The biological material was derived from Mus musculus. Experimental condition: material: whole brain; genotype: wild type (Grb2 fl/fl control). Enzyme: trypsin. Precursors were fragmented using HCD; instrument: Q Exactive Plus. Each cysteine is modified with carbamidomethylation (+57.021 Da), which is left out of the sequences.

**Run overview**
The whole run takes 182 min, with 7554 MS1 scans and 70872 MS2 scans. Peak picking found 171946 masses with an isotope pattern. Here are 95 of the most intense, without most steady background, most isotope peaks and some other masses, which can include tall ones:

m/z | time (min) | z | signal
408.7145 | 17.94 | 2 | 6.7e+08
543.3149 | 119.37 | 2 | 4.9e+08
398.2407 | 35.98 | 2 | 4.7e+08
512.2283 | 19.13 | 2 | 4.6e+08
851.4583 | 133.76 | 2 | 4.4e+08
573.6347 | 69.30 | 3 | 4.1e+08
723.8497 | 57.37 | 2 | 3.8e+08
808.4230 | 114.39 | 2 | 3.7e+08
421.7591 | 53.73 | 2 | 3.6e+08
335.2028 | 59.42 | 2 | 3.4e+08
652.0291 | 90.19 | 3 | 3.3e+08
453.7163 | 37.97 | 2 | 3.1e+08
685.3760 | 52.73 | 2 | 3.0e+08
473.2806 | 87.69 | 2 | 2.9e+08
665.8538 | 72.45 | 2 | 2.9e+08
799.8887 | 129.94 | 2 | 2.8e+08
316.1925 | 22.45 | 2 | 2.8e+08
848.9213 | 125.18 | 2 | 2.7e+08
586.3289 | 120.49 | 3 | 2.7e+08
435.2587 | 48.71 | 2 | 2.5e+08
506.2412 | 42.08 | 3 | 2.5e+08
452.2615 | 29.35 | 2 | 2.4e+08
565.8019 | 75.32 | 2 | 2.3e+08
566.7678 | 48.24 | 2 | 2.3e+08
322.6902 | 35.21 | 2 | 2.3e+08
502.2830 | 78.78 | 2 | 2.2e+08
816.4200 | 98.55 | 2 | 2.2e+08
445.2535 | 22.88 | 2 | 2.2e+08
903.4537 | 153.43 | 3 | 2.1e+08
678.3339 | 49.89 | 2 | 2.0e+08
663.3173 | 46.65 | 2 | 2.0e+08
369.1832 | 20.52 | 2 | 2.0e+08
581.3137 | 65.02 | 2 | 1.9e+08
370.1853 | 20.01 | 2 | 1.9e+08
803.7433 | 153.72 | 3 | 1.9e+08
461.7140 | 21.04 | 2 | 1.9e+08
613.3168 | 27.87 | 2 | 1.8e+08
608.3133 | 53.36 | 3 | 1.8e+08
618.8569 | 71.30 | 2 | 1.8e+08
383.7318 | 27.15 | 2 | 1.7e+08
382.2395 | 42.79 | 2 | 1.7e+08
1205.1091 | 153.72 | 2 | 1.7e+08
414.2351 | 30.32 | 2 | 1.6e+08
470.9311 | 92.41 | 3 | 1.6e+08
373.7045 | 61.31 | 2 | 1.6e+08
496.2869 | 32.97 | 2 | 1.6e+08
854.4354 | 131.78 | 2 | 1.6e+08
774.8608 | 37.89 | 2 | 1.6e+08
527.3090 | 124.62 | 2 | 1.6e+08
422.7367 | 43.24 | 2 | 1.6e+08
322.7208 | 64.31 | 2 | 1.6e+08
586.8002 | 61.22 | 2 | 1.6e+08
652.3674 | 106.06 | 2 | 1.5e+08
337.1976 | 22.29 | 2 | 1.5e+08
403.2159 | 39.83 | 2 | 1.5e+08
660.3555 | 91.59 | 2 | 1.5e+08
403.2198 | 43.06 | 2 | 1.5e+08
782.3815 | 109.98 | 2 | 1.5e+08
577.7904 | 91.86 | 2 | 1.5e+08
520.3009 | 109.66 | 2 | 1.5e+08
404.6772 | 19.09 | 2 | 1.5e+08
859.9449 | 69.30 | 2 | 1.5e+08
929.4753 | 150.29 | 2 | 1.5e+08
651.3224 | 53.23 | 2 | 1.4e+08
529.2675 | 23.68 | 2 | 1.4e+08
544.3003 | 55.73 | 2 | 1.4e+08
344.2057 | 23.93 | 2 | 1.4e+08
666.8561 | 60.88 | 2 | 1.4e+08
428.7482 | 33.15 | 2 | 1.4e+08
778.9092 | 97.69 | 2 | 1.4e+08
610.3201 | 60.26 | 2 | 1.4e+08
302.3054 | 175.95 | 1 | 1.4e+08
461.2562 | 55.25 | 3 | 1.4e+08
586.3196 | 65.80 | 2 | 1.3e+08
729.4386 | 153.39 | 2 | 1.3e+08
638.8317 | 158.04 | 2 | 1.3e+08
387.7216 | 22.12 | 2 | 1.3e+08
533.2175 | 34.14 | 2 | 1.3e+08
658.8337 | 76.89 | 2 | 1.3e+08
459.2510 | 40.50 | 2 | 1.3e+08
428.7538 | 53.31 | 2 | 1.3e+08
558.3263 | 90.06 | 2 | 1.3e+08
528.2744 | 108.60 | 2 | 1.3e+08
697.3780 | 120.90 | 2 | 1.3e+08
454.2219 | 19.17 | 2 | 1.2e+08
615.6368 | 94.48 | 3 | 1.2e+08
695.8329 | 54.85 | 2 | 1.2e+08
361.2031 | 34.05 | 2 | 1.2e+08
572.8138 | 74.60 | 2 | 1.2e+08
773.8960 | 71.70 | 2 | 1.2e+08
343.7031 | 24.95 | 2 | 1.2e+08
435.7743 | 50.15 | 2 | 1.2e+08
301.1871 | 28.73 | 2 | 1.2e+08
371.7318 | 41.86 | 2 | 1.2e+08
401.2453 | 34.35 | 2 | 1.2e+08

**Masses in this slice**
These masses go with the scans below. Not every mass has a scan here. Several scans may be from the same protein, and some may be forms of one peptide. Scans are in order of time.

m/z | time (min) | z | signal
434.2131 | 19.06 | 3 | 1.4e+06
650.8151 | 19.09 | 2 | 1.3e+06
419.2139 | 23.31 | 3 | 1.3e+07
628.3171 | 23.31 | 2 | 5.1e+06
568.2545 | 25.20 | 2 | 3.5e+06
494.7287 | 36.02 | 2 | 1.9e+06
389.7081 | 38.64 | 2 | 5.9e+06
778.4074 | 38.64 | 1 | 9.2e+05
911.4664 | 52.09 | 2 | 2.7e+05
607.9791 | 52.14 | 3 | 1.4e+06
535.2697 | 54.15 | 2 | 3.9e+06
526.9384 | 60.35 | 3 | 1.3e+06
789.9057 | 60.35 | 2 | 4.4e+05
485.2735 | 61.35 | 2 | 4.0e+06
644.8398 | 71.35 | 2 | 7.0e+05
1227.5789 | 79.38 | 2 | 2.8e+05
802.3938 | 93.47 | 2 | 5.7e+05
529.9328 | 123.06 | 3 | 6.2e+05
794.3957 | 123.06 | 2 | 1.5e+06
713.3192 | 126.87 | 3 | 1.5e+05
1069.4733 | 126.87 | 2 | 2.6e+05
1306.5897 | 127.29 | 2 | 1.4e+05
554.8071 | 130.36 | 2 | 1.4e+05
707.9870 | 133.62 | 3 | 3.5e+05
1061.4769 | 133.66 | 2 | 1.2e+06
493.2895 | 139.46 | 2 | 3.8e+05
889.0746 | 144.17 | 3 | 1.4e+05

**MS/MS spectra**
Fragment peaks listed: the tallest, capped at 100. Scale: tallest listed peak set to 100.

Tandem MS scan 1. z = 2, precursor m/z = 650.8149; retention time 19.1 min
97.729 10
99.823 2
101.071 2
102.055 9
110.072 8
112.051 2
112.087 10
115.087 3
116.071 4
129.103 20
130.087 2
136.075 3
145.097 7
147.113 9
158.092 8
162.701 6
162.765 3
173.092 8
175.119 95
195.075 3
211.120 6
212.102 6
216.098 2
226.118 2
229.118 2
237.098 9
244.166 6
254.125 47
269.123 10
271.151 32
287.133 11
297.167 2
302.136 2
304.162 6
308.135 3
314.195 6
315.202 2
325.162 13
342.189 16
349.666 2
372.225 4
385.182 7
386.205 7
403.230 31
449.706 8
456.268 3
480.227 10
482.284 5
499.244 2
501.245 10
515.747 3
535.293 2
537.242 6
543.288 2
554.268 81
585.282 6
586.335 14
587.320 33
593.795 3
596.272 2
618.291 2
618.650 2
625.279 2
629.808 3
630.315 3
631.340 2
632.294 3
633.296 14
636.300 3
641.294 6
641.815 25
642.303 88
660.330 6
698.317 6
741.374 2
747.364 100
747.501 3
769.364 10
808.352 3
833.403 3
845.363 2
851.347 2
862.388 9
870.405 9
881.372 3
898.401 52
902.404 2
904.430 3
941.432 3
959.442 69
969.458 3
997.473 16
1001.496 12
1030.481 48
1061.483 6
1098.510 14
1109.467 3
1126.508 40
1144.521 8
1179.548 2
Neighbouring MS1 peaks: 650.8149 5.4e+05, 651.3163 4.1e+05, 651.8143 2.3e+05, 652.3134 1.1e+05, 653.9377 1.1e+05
Annotated peaks:
102.06	imm. E
112.09	imm. R-NH3
158.09	y1-NH3
175.12	y1
216.10	int. SGA
229.12	int. EV
254.13	b2-NH3
271.15	b2
287.13	y2-NH3
304.16	y2
314.20	a3
325.16	b3-NH3
342.19	b3
349.67	b7^2
385.18	b8^2
386.21	y3-NH3
403.23	y3
449.71	b9^2
480.23	y9^2
499.24	b10^2
515.75	y10^2
537.24	b5-NH3
554.27	b5
585.28	y11-NH3^2
593.80	y11^2
641.29	b6
641.82	p-H2O^2
642.30	p-NH3^2
660.33	y6
698.32	b7
747.36	y7
769.36	b8
845.36	y8-NH3
862.39	y8
870.41	a9
881.37	b9-NH3
898.40	b9
941.43	y9-H2O
959.44	y9
997.47	b10
1030.48	y10
1126.51	b11
What it could be: {"NRAPDSGAEVER": "99%"}
Source protein: Microtubule-associated protein 1A (Map1a, Q9QYR6)

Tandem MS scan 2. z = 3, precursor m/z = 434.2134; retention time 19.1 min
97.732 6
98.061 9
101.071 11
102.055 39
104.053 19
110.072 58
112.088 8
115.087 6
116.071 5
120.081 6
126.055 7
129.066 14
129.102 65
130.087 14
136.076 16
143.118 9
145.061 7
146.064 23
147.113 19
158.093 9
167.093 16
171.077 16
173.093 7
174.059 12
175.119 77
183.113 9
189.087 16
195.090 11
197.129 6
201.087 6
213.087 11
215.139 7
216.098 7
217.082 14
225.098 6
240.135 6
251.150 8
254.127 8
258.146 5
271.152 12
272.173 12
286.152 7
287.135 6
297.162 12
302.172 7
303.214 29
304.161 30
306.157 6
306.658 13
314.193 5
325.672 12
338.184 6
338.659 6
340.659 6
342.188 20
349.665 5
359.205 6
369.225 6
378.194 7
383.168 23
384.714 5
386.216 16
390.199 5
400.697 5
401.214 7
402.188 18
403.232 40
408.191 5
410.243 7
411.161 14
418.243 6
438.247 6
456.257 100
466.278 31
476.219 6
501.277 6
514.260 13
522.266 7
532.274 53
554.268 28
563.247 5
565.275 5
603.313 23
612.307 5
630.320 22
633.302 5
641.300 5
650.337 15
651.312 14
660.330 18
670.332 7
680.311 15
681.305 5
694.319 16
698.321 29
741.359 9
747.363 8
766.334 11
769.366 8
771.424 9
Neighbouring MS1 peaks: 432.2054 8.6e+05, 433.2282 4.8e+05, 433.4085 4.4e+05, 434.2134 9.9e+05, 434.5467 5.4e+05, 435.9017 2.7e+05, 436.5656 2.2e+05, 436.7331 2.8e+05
The same neutral mass as scan 1, at another charge and at about the same time. Recurring here: scan 1's b7, b7^2, b8, y1, y2, y3, y6 and y7.
Annotated peaks:
102.06	imm. E
112.09	imm. R-NH3
158.09	y1-NH3
175.12	y1
216.10	int. SGA
254.13	b2-NH3
271.15	b2
286.15	y2-H2O
287.14	y2-NH3
304.16	y2
314.19	a3
340.66	b7-H2O^2
342.19	b3
349.67	b7^2
403.23	y3
514.26	y4-H2O
532.27	y4
554.27	b5
603.31	y5
641.30	b6
660.33	y6
680.31	b7-H2O
698.32	b7
741.36	a8
747.36	y7
769.37	b8
What it could be: {"NRAPDSGAEVER": "99%"}
Source protein: Microtubule-associated protein 1A (Map1a, Q9QYR6)

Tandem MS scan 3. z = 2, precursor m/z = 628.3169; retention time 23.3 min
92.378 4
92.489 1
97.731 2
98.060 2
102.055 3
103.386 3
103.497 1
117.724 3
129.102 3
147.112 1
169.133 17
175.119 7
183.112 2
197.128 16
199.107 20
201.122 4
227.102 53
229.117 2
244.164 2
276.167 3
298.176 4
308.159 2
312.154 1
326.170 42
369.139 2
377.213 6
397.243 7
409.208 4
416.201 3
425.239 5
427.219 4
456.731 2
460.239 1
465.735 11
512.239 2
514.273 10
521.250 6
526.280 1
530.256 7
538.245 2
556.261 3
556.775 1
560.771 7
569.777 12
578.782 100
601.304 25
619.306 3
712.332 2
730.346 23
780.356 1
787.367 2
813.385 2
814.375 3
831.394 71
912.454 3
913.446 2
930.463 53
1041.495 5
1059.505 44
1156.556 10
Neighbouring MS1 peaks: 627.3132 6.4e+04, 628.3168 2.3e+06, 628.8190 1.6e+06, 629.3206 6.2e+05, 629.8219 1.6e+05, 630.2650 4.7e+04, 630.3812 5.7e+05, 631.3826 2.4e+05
Annotated peaks:
102.06	imm. E
169.13	a2
175.12	y1
183.11	int. VT-H2O
197.13	b2
199.11	int. PE-CO
201.12	int. VT
227.10	int. PE
229.12	int. EV
276.17	y2
298.18	a3
308.16	b3-H2O
326.17	b3
377.21	y3
397.24	a4
416.20	y7^2
425.24	b4
427.22	int. PEVT
456.73	y8-H2O^2
465.74	y8^2
514.27	y4
521.25	y9-H2O^2
530.26	y9^2
556.26	int. PEVTE
569.78	y10-H2O^2
578.78	y10^2
601.30	y5
619.31	p-H2O^2
712.33	y6-H2O
730.35	y6
813.39	y7-H2O
814.38	y7-NH3
831.39	y7
912.45	y8-H2O
930.46	y8
1041.50	y9-H2O
1059.51	y9
1156.56	y10
What it could be: {"VPEVTESHTTR": "99%"}
Source protein: Microtubule-associated protein 1A (Map1a, Q9QYR6)

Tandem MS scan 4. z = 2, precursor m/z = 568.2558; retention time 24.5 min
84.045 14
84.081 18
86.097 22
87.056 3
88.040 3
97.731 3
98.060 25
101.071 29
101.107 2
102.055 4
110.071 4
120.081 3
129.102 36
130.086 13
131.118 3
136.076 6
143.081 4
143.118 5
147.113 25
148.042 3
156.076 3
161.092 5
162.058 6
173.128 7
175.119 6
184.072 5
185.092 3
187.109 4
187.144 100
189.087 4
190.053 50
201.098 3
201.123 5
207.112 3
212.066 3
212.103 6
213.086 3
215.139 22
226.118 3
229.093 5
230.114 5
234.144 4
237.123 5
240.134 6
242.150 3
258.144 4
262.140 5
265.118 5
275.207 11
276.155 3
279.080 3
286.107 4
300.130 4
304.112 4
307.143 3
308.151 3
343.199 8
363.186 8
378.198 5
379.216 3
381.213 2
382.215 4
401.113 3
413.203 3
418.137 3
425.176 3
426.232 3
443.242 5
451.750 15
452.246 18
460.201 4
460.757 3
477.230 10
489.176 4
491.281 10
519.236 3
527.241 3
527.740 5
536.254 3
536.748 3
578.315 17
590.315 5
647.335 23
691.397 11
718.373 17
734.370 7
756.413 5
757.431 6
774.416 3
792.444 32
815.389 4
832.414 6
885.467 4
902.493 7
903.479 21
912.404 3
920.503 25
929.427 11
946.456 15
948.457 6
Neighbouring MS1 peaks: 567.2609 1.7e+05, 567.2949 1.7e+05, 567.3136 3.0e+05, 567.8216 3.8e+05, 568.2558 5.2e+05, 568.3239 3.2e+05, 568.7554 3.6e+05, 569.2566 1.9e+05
Annotated peaks:
84.05	imm. E-H2O
84.08	imm. K-NH3
86.10	imm. L/I
87.06	imm. N
101.11	imm. K
102.06	imm. E
129.10	y1-H2O
130.09	y1-NH3
147.11	y1
162.06	a1
190.05	b1
242.15	int. AGL
258.14	y2-H2O
276.16	y2
300.13	int. NNA
363.19	y3
401.11	b3-NH3
418.14	b3
425.18	b4-CH4SO
460.20	y4-NH3
477.23	y4
489.18	b4
536.25	p-CH4SO^2
590.32	y5
647.34	y6
718.37	y7
815.39	y8-NH3
832.41	y8
929.43	y9-NH3
946.46	y9
What it could be: {"[+42.0106]-M[+15.9949]NNAGLNSEK": "99%"}
Source protein: Bleomycin hydrolase (Blmh, Q8R016)
Another precursor seems to contribute: TLQTLSSEKK/2 at m/z 567.82, with b2 215.14, y2 275.21, b3 343.20, y4 491.28, y5 578.32, y6 691.40, y7 792.44, y8 920.50

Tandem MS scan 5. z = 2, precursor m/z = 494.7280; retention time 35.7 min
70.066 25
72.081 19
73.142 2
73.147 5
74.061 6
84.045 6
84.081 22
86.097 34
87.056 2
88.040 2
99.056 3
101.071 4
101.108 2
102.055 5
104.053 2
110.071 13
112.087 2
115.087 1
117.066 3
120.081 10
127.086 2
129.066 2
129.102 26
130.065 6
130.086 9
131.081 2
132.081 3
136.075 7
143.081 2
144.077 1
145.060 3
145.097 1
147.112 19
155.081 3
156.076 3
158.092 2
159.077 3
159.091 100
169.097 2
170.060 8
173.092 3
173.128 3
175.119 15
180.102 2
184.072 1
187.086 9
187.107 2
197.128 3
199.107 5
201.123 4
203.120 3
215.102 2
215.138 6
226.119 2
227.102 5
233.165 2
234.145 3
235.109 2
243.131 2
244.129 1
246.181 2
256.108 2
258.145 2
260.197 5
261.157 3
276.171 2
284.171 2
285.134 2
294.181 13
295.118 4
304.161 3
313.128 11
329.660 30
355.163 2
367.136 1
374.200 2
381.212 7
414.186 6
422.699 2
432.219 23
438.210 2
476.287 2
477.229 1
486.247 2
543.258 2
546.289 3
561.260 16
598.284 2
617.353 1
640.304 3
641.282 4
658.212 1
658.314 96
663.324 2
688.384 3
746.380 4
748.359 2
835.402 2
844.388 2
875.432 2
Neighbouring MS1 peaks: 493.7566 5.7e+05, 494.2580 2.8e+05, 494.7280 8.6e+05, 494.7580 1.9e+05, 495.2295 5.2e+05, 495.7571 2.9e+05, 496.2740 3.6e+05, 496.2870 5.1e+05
Annotated peaks:
70.07	imm. P
84.05	imm. E-H2O
101.07	int. GA-CO
102.06	imm. E
112.09	imm. R-NH3
117.07	a2
129.07	int. GA
145.06	b2
158.09	y1-NH3
159.09	imm. W
175.12	y1
199.11	int. PE-CO
227.10	int. PE
304.16	y2
313.13	b3-H2O
329.66	y6^2
355.16	int. PEGA
414.19	y7-NH3^2
422.70	y7^2
432.22	y4
561.26	y5
640.30	y6-H2O
641.28	y6-NH3
658.31	y6
844.39	y7
What it could be: {"GSWPEGAER": "99%"}
Source protein: Microtubule-associated protein 1A (Map1a, Q9QYR6)

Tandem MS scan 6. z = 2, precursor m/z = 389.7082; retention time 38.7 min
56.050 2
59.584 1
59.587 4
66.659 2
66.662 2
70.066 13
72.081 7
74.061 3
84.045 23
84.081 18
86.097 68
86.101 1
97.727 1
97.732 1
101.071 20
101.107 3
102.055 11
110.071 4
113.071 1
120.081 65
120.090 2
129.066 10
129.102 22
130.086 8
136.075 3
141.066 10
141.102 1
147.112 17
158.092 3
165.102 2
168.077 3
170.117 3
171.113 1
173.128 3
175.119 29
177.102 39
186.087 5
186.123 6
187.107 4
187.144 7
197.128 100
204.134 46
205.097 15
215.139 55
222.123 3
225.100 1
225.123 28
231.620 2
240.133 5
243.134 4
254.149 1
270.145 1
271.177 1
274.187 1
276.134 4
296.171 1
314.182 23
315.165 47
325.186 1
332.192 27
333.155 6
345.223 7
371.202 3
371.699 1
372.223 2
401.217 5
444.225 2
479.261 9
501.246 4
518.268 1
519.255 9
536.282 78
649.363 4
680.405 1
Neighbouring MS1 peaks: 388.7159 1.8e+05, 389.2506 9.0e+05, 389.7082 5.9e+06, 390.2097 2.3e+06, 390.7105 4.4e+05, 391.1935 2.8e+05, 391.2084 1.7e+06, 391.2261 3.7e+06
Annotated peaks:
84.05	imm. E-H2O
84.08	imm. K-NH3
86.10	imm. L/I
101.07	imm. Q
101.11	imm. K
102.06	a1
120.08	imm. F
129.10	y1-H2O
130.09	y1-NH3
147.11	y1
158.09	int. QG-CO
171.11	int. LG
177.10	int. GF-CO
186.09	int. QG
186.12	y2-H2O
187.11	y2-NH3
204.13	y2
205.10	int. GF
215.14	a2
225.12	b2-H2O
231.62	y4-NH3^2
240.13	y4^2
243.13	b2
276.13	int. FQ
314.18	y3-H2O
315.17	y3-NH3
325.19	y6^2
332.19	y3
333.16	int. GFQ
479.26	y4
519.26	y5-NH3
536.28	y5
649.36	y6
What it could be: {"ELGFQGK": "99%"}
Source protein: Microtubule-associated protein 1A (Map1a, Q9QYR6)

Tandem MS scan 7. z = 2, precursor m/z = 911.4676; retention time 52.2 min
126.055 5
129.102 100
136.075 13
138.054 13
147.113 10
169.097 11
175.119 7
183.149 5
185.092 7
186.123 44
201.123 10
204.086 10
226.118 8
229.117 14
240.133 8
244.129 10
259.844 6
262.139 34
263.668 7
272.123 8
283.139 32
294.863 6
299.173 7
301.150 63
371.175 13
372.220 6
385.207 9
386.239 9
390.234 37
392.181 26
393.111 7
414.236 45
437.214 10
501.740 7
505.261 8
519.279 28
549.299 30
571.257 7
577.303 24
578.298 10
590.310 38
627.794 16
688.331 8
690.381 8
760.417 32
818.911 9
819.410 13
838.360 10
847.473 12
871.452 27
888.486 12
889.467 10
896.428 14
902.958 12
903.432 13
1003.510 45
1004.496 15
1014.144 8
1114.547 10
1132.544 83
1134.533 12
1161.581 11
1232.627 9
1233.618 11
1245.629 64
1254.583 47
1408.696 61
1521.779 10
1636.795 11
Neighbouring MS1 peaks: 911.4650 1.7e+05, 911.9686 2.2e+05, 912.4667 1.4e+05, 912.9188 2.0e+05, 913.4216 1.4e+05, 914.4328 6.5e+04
Annotated peaks:
129.10	y1-H2O
136.08	imm. Y
147.11	y1
169.10	b2-NH3
186.12	b2
201.12	int. DL-CO
229.12	int. DL
244.13	y2-H2O
262.14	y2
283.14	b3-H2O
299.17	int. QGL
301.15	b3
372.22	y3-H2O
386.24	a4
390.23	y3
392.18	int. DLY
414.24	b4
505.26	int. DLYL
519.28	y4
549.30	a5
577.30	b5
590.31	y5
690.38	b6
760.42	y7
818.91	y14^2
819.41	y14^2 M+1
871.45	y8-NH3
888.49	y8
902.96	p-NH3^2
1003.51	y9
1114.55	y10-H2O
1132.54	y10
1232.63	b11
1245.63	y11
1408.70	y12
1521.78	y13
1636.80	y14
What it could be: {"GKDLYLEDQGLAEKDK": "99%"}
Source protein: Microtubule-associated protein 1A (Map1a, Q9QYR6)

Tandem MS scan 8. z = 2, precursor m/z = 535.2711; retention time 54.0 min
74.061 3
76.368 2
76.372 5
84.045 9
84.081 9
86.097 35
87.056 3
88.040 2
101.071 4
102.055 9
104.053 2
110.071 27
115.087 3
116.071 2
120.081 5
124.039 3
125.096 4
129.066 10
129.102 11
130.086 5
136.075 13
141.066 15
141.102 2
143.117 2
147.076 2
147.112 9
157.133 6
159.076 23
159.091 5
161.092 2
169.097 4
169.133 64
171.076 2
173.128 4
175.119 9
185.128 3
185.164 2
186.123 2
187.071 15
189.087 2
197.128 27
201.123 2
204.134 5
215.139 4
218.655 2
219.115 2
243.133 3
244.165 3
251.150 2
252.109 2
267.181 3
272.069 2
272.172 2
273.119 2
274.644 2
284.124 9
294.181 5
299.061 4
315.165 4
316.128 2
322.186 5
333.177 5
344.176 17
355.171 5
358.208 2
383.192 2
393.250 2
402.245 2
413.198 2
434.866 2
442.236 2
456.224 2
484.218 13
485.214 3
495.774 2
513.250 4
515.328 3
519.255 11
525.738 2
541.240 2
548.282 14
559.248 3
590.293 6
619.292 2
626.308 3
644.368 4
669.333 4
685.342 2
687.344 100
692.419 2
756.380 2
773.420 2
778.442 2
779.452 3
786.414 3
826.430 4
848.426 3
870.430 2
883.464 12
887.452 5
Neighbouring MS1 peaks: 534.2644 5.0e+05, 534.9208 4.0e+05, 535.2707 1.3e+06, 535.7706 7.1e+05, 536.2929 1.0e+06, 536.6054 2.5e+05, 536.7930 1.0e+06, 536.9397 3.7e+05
Annotated peaks:
84.05	imm. E-H2O
84.08	imm. K-NH3
102.06	imm. E
129.10	y1-H2O
130.09	y1-NH3
147.11	y1
159.08	a2
159.09	imm. W
186.12	y2-H2O
187.07	b2
204.13	y2
284.12	b3
294.18	int. PVP
315.17	y3-H2O
333.18	y3
344.18	y6^2
383.19	b4
442.24	y8^2
484.22	int. PAWE
519.26	y4
541.24	int. PAWEG
590.29	y5
669.33	y6-H2O
687.34	y6
786.41	y7
883.46	y8
What it could be: {"GEPVPAWEGK": "99%"}
Source protein: Microtubule-associated protein 1A (Map1a, Q9QYR6)

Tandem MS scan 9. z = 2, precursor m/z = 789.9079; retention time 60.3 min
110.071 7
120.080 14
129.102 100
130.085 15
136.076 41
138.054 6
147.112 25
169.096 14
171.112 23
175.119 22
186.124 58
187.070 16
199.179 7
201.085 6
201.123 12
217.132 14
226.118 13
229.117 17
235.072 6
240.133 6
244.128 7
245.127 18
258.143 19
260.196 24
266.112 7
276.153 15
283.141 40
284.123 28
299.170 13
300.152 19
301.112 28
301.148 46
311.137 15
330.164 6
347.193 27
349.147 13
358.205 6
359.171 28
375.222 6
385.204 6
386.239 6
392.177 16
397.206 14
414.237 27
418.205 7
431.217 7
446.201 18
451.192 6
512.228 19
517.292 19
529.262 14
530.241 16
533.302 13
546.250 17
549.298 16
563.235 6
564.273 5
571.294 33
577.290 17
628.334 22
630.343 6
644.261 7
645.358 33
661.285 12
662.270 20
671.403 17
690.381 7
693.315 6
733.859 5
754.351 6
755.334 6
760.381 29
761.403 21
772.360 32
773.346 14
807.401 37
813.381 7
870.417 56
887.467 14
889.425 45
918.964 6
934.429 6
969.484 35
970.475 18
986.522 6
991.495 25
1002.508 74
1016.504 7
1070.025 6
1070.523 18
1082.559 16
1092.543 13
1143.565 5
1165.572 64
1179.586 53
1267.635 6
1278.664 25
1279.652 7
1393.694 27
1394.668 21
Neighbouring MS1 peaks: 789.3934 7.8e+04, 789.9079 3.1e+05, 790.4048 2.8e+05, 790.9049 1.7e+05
Against scan 7, this peptide measures about 243.12 Da lighter. Shared peaks include scan 7's b2, b3, b4, b5, b6 and y1. Moved by the same mass: that scan's y4 to 276.15 (y2 here), y5 to 347.19 (y3 here), y7 to 517.29 (y5 here), y8 to 645.36 (y6 here), y9 to 760.38 (y7 here).
Annotated peaks:
129.10	y1-H2O
130.09	y1-NH3
136.08	imm. Y
147.11	y1
169.10	b2-NH3
186.12	b2
258.14	y2-H2O
276.15	y2
283.14	b3-H2O
284.12	b3-NH3
299.17	int. QGL
301.11	int. DQG
301.15	b3
330.16	y3-NH3
347.19	y3
386.24	a4
397.21	b4-NH3
414.24	b4
517.29	y5
577.29	b5
628.33	y6-NH3
645.36	y6
690.38	b6
760.38	y7
761.40	y13^2
889.43	y8
1002.51	y9
1165.57	y10
1278.66	y11
1393.69	y12
What it could be: {"GKDLYLEDQGLAEK": "99%"}
Source protein: Microtubule-associated protein 1A (Map1a, Q9QYR6)

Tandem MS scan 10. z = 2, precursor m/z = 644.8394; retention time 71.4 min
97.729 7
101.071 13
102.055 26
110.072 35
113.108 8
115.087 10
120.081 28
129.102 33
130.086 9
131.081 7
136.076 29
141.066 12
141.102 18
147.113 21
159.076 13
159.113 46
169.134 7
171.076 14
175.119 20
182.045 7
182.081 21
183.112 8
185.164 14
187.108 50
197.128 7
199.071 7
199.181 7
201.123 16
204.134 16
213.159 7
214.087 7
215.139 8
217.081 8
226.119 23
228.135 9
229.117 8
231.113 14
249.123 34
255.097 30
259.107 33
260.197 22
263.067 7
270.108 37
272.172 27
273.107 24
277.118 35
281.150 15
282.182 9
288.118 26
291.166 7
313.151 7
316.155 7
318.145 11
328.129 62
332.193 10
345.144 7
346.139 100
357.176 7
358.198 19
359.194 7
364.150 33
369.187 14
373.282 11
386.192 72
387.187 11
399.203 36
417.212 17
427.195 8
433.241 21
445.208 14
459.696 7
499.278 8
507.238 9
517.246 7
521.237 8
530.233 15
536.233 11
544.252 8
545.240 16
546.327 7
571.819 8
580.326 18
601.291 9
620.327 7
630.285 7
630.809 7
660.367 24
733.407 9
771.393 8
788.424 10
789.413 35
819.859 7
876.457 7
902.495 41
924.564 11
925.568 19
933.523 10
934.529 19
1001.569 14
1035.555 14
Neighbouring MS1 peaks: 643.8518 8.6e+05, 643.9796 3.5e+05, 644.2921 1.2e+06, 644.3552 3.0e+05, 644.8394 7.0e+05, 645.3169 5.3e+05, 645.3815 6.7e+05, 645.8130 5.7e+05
Annotated peaks:
101.07	imm. Q
102.06	imm. E
129.10	y1-H2O
130.09	y1-NH3
131.08	a2
141.07	b2-H2O
147.11	y1
159.08	b2
187.11	y2-NH3
204.13	y2
270.11	b3-H2O
288.12	b3
332.19	y3
357.18	int. LEN
359.19	a4
387.19	b4
433.24	y4
546.33	y5
660.37	y6
771.39	y7-H2O
789.41	y7
902.50	y8
1001.57	y9
What it could be: {"ASEVLENLTQGK": "99%"}
Source protein: Trafficking protein particle complex subunit 11 (Trappc11, B2RXC1)

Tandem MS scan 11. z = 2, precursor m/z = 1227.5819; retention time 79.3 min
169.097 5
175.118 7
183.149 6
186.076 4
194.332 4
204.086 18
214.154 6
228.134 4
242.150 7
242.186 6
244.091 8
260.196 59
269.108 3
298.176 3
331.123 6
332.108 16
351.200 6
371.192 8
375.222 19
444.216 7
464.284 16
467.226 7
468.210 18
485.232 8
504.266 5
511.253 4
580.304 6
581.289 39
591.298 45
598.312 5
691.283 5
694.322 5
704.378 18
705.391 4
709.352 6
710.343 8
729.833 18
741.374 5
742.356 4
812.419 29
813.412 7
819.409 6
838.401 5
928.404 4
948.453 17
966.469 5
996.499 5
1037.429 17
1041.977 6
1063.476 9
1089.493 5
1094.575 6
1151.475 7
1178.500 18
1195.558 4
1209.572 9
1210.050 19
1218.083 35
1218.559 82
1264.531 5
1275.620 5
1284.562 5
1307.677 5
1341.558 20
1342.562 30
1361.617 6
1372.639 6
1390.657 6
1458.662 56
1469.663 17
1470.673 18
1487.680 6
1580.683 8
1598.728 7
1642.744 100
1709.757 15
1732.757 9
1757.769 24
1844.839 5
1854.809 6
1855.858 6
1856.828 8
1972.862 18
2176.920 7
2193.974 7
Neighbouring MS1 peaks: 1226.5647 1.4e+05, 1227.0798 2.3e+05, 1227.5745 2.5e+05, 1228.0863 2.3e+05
Annotated peaks:
169.10	b2
175.12	y1
298.18	int. PIS
331.12	int. SQD
351.20	b4-H2O
444.22	y4
464.28	b5-H2O
691.28	y6
729.83	y14^2
812.42	b8
996.50	b10
1037.43	y10
1151.48	y11
1218.56	p-H2O^2
1361.62	y13
1458.66	y14
1642.74	y16
1757.77	y17
1972.86	y19
What it could be: {"APISLSQDPSPPLNGSTTSCGPDR": "90%"}
Source protein: Microtubule-associated protein 1A (Map1a, Q9QYR6)

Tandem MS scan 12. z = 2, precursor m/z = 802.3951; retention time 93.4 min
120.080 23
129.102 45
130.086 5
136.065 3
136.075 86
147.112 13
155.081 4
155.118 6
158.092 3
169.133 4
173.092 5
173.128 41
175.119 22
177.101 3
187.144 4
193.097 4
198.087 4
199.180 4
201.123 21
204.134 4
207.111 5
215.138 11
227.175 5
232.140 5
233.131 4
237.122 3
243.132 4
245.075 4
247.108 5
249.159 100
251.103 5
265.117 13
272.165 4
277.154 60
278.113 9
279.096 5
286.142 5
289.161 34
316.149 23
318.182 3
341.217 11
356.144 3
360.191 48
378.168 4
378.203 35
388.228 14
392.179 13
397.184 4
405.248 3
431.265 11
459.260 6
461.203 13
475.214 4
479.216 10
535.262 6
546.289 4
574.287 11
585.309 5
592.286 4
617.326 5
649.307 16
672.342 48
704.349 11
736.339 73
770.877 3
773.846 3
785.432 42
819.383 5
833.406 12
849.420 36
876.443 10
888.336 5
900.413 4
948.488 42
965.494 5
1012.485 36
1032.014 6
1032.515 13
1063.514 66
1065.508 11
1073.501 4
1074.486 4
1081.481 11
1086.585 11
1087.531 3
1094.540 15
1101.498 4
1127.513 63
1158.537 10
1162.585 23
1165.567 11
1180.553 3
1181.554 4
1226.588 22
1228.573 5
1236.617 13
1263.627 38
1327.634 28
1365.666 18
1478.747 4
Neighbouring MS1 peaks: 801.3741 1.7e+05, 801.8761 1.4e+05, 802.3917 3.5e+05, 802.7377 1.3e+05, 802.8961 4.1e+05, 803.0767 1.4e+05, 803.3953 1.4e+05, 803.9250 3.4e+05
Annotated peaks:
136.08	imm. Y
158.09	y1-NH3
173.13	int. TV-CO
175.12	y1
201.12	int. TV
232.14	y2
237.12	int. YT-CO
247.11	int. YT-H2O
249.16	a2
251.10	int. DY-CO
265.12	int. YT
277.15	b2
279.10	int. DY
289.16	y3
316.15	int. TVD
360.19	b3-H2O
378.17	int. VDY
378.20	b3
388.23	y4
392.18	int. DYL
459.26	b4-H2O
535.26	y5
574.29	b5-H2O
585.31	y6-CH4SO
649.31	y6
672.34	y7-CH4SO
736.34	y7
849.42	y8
948.49	y9-CH4SO
1012.49	y9
1063.51	y10-CH4SO
1127.51	y10
1162.59	y11-CH4SO
1226.59	y11
1263.63	y12-CH4SO
1327.63	y12
1365.67	b13-CH4SO
What it could be: {"LYTVDYLSNM[+15.9949]VGGR": "99%"}
Source protein: Bleomycin hydrolase (Blmh, Q8R016)

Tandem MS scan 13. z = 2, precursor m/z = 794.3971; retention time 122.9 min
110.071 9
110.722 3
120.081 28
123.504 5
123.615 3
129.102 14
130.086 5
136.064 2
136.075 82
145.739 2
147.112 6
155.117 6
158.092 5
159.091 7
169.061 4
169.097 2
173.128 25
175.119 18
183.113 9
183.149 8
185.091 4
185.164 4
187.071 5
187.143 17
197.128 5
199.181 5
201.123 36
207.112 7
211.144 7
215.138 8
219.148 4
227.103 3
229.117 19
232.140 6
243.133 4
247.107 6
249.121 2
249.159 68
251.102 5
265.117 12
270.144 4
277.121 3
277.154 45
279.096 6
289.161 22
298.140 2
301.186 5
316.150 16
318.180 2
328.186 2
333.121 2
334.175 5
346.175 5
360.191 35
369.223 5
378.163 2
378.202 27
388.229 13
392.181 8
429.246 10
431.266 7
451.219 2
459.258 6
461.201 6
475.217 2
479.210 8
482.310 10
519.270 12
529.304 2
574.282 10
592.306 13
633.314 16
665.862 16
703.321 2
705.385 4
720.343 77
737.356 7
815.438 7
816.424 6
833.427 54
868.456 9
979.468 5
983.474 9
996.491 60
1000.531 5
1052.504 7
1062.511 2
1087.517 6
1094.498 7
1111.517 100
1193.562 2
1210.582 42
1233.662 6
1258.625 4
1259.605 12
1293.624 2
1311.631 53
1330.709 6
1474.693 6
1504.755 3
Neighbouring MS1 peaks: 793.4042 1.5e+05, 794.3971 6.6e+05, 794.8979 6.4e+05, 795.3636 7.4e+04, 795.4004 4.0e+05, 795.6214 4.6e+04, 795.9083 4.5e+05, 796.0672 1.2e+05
Compared with scan 12, the neutral mass is about 16.00 Da lighter. Recurring here: that scan's b2, b3, y1, y2, y3 and y4. Shifted by that mass: that scan's y5 to 519.27, y6 to 633.31, y7 to 720.34, y8 to 833.43, y9 to 996.49.
Annotated peaks:
136.08	imm. Y
158.09	y1-NH3
173.13	int. TV-CO
175.12	y1
183.11	int. TV-H2O
201.12	int. TV
232.14	y2
247.11	int. YT-H2O
249.16	a2
251.10	int. DY-CO
265.12	int. YT
277.15	b2
279.10	int. DY
289.16	y3
298.14	int. TVD-H2O
316.15	int. TVD
333.12	int. SNM
360.19	b3-H2O
378.16	int. VDY
378.20	b3
388.23	y4
392.18	int. DYL
459.26	b4-H2O
479.21	int. YTVD
519.27	y5
574.28	b5-H2O
633.31	y6
703.32	y7-NH3
720.34	y7
833.43	y8
979.47	y9-NH3
996.49	y9
1094.50	y10-NH3
1111.52	y10
1193.56	y11-NH3
1210.58	y11
1293.62	y12-H2O
1311.63	y12
1474.69	y13
What it could be: {"LYTVDYLSNMVGGR": "99%"}
Source protein: Bleomycin hydrolase (Blmh, Q8R016)

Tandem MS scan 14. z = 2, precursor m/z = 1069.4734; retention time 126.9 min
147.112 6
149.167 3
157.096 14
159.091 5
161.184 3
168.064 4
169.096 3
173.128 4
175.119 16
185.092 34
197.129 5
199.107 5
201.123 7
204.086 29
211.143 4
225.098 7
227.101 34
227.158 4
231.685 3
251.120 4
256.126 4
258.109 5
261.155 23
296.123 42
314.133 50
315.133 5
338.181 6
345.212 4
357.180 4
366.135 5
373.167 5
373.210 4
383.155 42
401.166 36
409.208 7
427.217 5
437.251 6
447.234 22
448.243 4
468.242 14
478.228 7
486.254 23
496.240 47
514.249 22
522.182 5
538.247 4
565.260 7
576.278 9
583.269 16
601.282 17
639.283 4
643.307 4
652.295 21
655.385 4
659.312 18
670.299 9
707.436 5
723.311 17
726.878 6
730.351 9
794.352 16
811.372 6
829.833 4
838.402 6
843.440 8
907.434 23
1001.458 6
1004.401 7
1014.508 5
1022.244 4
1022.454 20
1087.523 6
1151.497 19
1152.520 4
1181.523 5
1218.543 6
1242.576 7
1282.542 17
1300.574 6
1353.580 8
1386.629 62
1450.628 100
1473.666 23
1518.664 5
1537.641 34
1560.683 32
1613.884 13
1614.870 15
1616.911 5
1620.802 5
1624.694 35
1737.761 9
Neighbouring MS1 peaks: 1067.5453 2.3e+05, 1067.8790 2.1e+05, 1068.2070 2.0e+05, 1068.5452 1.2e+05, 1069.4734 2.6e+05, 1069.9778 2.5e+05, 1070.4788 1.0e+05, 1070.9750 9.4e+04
Annotated peaks:
147.11	y1
157.10	a2
159.09	imm. W
169.10	int. PA
173.13	int. SL-CO
185.09	b2
199.11	int. PE-CO
201.12	int. SL
227.10	int. PE
261.16	y3
296.12	b3-H2O
314.13	b3
383.16	b4-H2O
401.17	b4
427.22	int. PESL
447.23	y4
486.25	a5
496.24	b5-H2O
514.25	b5
576.28	y5
583.27	b6-H2O
601.28	b6
659.31	y6-CH4SO
670.30	b7-H2O
723.31	y6
730.35	y7-CH4SO
794.35	y7
907.43	y8
1022.45	y9
1151.50	y10
1218.54	y11-CH4SO
1282.54	y11
1353.58	y12
1386.63	y13-CH4SO
1450.63	y13
1473.67	y14-CH4SO
1624.69	y15
1737.76	y16
What it could be: {"SPESLSSPAMEDLAM[+15.9949]EWGGK": "99%"}
Source protein: Microtubule-associated protein 1A (Map1a, Q9QYR6)

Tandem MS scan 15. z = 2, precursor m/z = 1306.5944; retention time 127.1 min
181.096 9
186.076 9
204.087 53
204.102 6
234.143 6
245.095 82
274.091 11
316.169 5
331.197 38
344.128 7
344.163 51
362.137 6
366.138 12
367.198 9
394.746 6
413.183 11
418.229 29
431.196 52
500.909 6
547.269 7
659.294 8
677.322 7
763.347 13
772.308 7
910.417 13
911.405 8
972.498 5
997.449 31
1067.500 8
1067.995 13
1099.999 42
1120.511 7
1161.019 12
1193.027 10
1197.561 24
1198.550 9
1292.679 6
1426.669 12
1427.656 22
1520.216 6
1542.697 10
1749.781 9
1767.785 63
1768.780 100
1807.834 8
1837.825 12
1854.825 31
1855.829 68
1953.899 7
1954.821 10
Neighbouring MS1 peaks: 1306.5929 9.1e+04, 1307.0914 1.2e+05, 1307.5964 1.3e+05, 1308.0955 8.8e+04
Annotated peaks:
234.14	y2
331.20	y3
344.16	int. PM[+15.9949]V
418.23	y4
431.20	int. PM[+15.9949]VS
547.27	y5
659.29	b5
763.35	y7
910.42	y8
997.45	y9
1197.56	y11
1426.67	y13
1749.78	y16-H2O
1767.79	y16
1768.78	y16 M+1
1854.83	y17
1855.83	y17 M+1
1953.90	y18
What it could be: {"DLWPM[+15.9949]VSPEDTQSLSFSEESPSK": "80%", "DLW[+15.9949]PMVSPEDTQSLSFSEESPSK": "20%"}
Localization is not certain.
Source protein: Microtubule-associated protein 1A (Map1a, Q9QYR6)

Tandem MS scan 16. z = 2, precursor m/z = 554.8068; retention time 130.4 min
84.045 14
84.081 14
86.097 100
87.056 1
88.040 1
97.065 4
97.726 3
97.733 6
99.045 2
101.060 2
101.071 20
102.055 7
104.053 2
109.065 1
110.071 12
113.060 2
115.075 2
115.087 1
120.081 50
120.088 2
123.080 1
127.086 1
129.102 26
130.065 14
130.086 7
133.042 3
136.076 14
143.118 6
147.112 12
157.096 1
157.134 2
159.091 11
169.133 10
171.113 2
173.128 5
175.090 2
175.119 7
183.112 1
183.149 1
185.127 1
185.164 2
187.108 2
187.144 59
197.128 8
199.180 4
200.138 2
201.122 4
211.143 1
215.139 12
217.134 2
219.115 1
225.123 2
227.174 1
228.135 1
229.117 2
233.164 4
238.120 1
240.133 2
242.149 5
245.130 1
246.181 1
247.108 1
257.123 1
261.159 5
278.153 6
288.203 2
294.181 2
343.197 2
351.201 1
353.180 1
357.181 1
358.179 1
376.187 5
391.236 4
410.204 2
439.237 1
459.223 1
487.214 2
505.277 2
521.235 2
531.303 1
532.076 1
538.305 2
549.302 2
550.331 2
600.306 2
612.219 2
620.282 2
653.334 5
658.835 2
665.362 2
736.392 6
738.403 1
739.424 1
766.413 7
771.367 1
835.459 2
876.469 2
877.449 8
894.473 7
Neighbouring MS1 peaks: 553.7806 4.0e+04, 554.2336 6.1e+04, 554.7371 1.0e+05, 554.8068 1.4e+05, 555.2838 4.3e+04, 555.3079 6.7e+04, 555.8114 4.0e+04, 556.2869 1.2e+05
Annotated peaks:
84.05	imm. Q-NH3
84.08	imm. K-NH3
86.10	imm. L/I
88.04	imm. D
101.07	imm. Q
104.05	imm. M
120.08	imm. F
129.10	y1-H2O
130.09	y1-NH3
147.11	y1
187.14	a2
197.13	b2-H2O
201.12	int. LD-CO
215.14	b2
229.12	int. LD
233.16	int. FL-CO
242.15	int. LQ
245.13	int. LM
261.16	int. FL
278.15	y2
343.20	b3
376.19	int. LDF
391.24	y3
538.31	y4
653.33	y5
766.41	y6
876.47	y7-H2O
877.45	y7-NH3
894.47	y7
What it could be: {"TLQLDFLMK": "99%"}
Source protein: Dynactin subunit 6 (Dctn6, Q9WUB4)

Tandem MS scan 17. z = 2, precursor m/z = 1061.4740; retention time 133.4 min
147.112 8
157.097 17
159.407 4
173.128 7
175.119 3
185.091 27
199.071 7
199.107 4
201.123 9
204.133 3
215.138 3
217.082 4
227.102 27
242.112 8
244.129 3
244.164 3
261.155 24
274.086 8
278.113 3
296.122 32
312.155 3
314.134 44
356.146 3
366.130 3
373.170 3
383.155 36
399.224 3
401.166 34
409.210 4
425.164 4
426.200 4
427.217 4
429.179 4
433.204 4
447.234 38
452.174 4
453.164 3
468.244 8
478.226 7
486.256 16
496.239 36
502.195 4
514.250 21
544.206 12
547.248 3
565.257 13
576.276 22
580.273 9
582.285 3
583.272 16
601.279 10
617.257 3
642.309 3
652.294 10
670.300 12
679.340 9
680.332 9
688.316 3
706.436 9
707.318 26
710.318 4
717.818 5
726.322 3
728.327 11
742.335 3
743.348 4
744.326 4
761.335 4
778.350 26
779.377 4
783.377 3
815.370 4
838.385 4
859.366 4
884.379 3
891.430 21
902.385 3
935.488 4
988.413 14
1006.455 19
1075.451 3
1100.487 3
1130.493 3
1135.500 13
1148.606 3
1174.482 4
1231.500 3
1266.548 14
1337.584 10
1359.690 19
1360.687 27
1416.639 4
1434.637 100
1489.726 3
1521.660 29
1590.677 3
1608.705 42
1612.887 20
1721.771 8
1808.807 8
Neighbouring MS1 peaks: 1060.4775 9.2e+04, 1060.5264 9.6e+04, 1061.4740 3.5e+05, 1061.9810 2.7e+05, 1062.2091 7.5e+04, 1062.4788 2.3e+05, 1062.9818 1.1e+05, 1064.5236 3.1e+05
Against scan 14, the neutral mass is about 16.00 Da lighter. Recurring here: scan 14's b3, b4, b5, b6, y1, y3, y4 and y5. Moved by the same mass: scan 14's y6 to 707.32, y7 to 778.35, y8 to 891.43, y9 to 1006.46, y10 to 1135.50.
Annotated peaks:
147.11	y1
157.10	a2
173.13	int. SL-CO
185.09	b2
199.07	int. ES-H2O
199.11	int. PE-CO
201.12	int. SL
204.13	y2
217.08	int. ES
227.10	int. PE
244.13	y3-NH3
261.16	y3
296.12	b3-H2O
314.13	b3
373.17	a4
383.16	b4-H2O
401.17	b4
427.22	int. PESL
429.18	int. PAME
447.23	y4
486.26	a5
496.24	b5-H2O
514.25	b5
544.21	int. PAMED
576.28	y5
583.27	b6-H2O
601.28	b6
670.30	b7-H2O
688.32	b7
707.32	y6
717.82	y13^2
761.34	y14^2
778.35	y7
838.39	b9-H2O
891.43	y8
1006.46	y9
1135.50	y10
1231.50	b12
1266.55	y11
1337.58	y12
1416.64	y13-H2O
1434.64	y13
1521.66	y14
1590.68	y15-H2O
1608.71	y15
1721.77	y16
1808.81	y17
What it could be: {"SPESLSSPAMEDLAMEWGGK": "99%"}
Source protein: Microtubule-associated protein 1A (Map1a, Q9QYR6)

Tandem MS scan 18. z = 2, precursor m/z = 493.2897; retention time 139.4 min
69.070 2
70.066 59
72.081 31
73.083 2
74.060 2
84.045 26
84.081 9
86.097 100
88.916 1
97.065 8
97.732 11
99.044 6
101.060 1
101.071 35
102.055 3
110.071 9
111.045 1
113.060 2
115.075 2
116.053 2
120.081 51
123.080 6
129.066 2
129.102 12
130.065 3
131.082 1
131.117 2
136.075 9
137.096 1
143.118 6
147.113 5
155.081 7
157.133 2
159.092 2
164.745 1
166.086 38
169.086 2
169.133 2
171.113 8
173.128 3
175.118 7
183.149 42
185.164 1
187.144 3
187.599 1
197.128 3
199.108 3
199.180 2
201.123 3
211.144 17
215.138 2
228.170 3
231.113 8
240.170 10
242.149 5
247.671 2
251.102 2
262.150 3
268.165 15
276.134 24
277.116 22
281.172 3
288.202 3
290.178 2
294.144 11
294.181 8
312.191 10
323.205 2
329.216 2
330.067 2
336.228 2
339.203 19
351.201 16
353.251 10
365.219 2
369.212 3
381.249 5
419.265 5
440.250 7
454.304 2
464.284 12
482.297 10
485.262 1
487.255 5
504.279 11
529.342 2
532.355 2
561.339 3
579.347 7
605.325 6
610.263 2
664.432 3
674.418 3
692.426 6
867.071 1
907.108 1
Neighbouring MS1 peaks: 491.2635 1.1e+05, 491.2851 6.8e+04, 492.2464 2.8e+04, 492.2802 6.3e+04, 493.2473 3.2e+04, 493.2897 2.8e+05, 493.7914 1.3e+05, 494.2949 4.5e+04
Annotated peaks:
70.07	imm. P
74.06	imm. T
84.05	imm. Q-NH3
86.10	imm. L/I
101.07	imm. Q
120.08	imm. F
143.12	a2
155.08	int. GP
166.09	y1
171.11	b2
183.15	int. PI-CO
187.14	int. IT-CO
197.13	int. IT-H2O
199.11	int. TP
211.14	int. PI
215.14	int. IT
240.17	a3
242.15	int. LQ
268.17	b3
276.13	y2-H2O
277.12	y2-NH3
294.14	y2
294.18	int. PIT-H2O
312.19	int. PIT
339.20	int. PLQ
353.25	a4
369.21	int. GPIT
381.25	b4
440.25	int. TPLQ
454.30	a5
464.28	b5-H2O
482.30	b5
487.26	y4-NH3
504.28	y4
561.34	b6-H2O
579.35	b6
605.33	y5
674.42	b7-H2O
692.43	b7
What it could be: {"IGPITPLQF": "99%"}
Source protein: Bleomycin hydrolase (Blmh, Q8R016)

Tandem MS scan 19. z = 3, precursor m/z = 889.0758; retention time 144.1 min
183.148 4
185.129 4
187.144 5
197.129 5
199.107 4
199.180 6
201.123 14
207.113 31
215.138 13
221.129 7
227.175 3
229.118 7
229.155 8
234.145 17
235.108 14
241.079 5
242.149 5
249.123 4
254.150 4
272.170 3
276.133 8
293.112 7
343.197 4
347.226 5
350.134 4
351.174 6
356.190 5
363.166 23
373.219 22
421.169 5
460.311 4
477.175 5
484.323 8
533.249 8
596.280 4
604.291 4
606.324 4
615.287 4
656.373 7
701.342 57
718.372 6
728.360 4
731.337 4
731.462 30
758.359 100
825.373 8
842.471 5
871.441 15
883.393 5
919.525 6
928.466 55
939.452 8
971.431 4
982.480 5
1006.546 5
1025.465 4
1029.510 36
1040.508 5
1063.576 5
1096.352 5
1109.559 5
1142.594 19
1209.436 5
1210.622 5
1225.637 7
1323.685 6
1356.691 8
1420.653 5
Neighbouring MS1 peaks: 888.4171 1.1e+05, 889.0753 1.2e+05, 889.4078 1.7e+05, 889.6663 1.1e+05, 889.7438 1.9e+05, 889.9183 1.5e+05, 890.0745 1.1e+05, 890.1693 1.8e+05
Annotated peaks:
187.14	int. LT-CO
197.13	int. LT-H2O
199.11	int. PT
201.12	int. DI-CO
207.11	a2
215.14	int. LT
229.12	int. DI
235.11	b2
276.13	int. FQ
293.11	int. YE
350.13	int. YAD
351.17	y6^2
356.19	y3-NH3
363.17	b3
373.22	y3
421.17	int. YEQ
533.25	y4
604.29	y5
701.34	y6
758.36	y7
825.37	b7
871.44	y8
883.39	p-NH3^3
928.47	y9
1029.51	y10
1142.59	y11
1225.64	y12-CH4SO
1420.65	y13
What it could be: {"SFQYADIYEQMM[+15.9949]LTGLGPACPTR": "55%", "SFQYADIYEQM[+15.9949]MLTGLGPACPTR": "40%"}
Localization is not certain.
Source protein: Microtubule-associated protein 1A (Map1a, Q9QYR6)

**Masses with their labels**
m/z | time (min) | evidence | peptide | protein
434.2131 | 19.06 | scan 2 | NRAPDSGAEVER | Map1a
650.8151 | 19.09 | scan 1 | NRAPDSGAEVER | Map1a
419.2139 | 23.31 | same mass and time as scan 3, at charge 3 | VPEVTESHTTR | Map1a
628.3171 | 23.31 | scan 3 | VPEVTESHTTR | Map1a
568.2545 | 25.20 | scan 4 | [+42.0106]-M[+15.9949]NNAGLNSEK | Blmh
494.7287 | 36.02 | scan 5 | GSWPEGAER | Map1a
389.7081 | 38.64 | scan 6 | ELGFQGK | Map1a
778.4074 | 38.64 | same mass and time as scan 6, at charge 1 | ELGFQGK | Map1a
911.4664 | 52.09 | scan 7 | GKDLYLEDQGLAEKDK | Map1a
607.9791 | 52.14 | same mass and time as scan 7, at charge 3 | GKDLYLEDQGLAEKDK | Map1a
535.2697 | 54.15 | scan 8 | GEPVPAWEGK | Map1a
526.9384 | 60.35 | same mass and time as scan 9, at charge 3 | GKDLYLEDQGLAEK | Map1a
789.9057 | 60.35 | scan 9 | GKDLYLEDQGLAEK | Map1a
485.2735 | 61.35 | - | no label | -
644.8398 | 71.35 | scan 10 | ASEVLENLTQGK | Trappc11
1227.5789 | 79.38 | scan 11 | APISLSQDPSPPLNGSTTSCGPDR | Map1a
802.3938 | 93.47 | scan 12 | LYTVDYLSNM[+15.9949]VGGR | Blmh
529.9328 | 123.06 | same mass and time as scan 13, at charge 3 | LYTVDYLSNMVGGR | Blmh
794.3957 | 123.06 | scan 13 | LYTVDYLSNMVGGR | Blmh
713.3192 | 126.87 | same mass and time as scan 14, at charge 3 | SPESLSSPAMEDLAM[+15.9949]EWGGK | Map1a
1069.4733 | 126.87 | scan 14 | SPESLSSPAMEDLAM[+15.9949]EWGGK | Map1a
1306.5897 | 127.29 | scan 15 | DLWPM[+15.9949]VSPEDTQSLSFSEESPSK (site uncertain) | Map1a
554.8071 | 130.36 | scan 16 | TLQLDFLMK | Dctn6
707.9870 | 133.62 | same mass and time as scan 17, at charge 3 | SPESLSSPAMEDLAMEWGGK | Map1a
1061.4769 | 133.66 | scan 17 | SPESLSSPAMEDLAMEWGGK | Map1a
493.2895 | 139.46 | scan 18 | IGPITPLQF | Blmh
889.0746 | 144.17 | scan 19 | SFQYADIYEQMM[+15.9949]LTGLGPACPTR (site uncertain) | Map1a

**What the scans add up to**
- Scans 1, 2, 3, 5, 6, 7, 8, 9, 11, 14, 15, 17 and 19: 11 peptides of Microtubule-associated protein 1A (Map1a, Q9QYR6). These scans cover residues 606-617, 702-708, 1171-1193, 1310-1329, 1417-1432, 1638-1647, 1905-1915, 1935-1957, 2039-2062 and 2369-2377 of its 2776 residues.
- Scans 4, 12, 13 and 18: 3 peptides of Bleomycin hydrolase (Blmh, Q8R016). These scans cover residues 1-10, 245-253 and 283-296 of its 455 residues.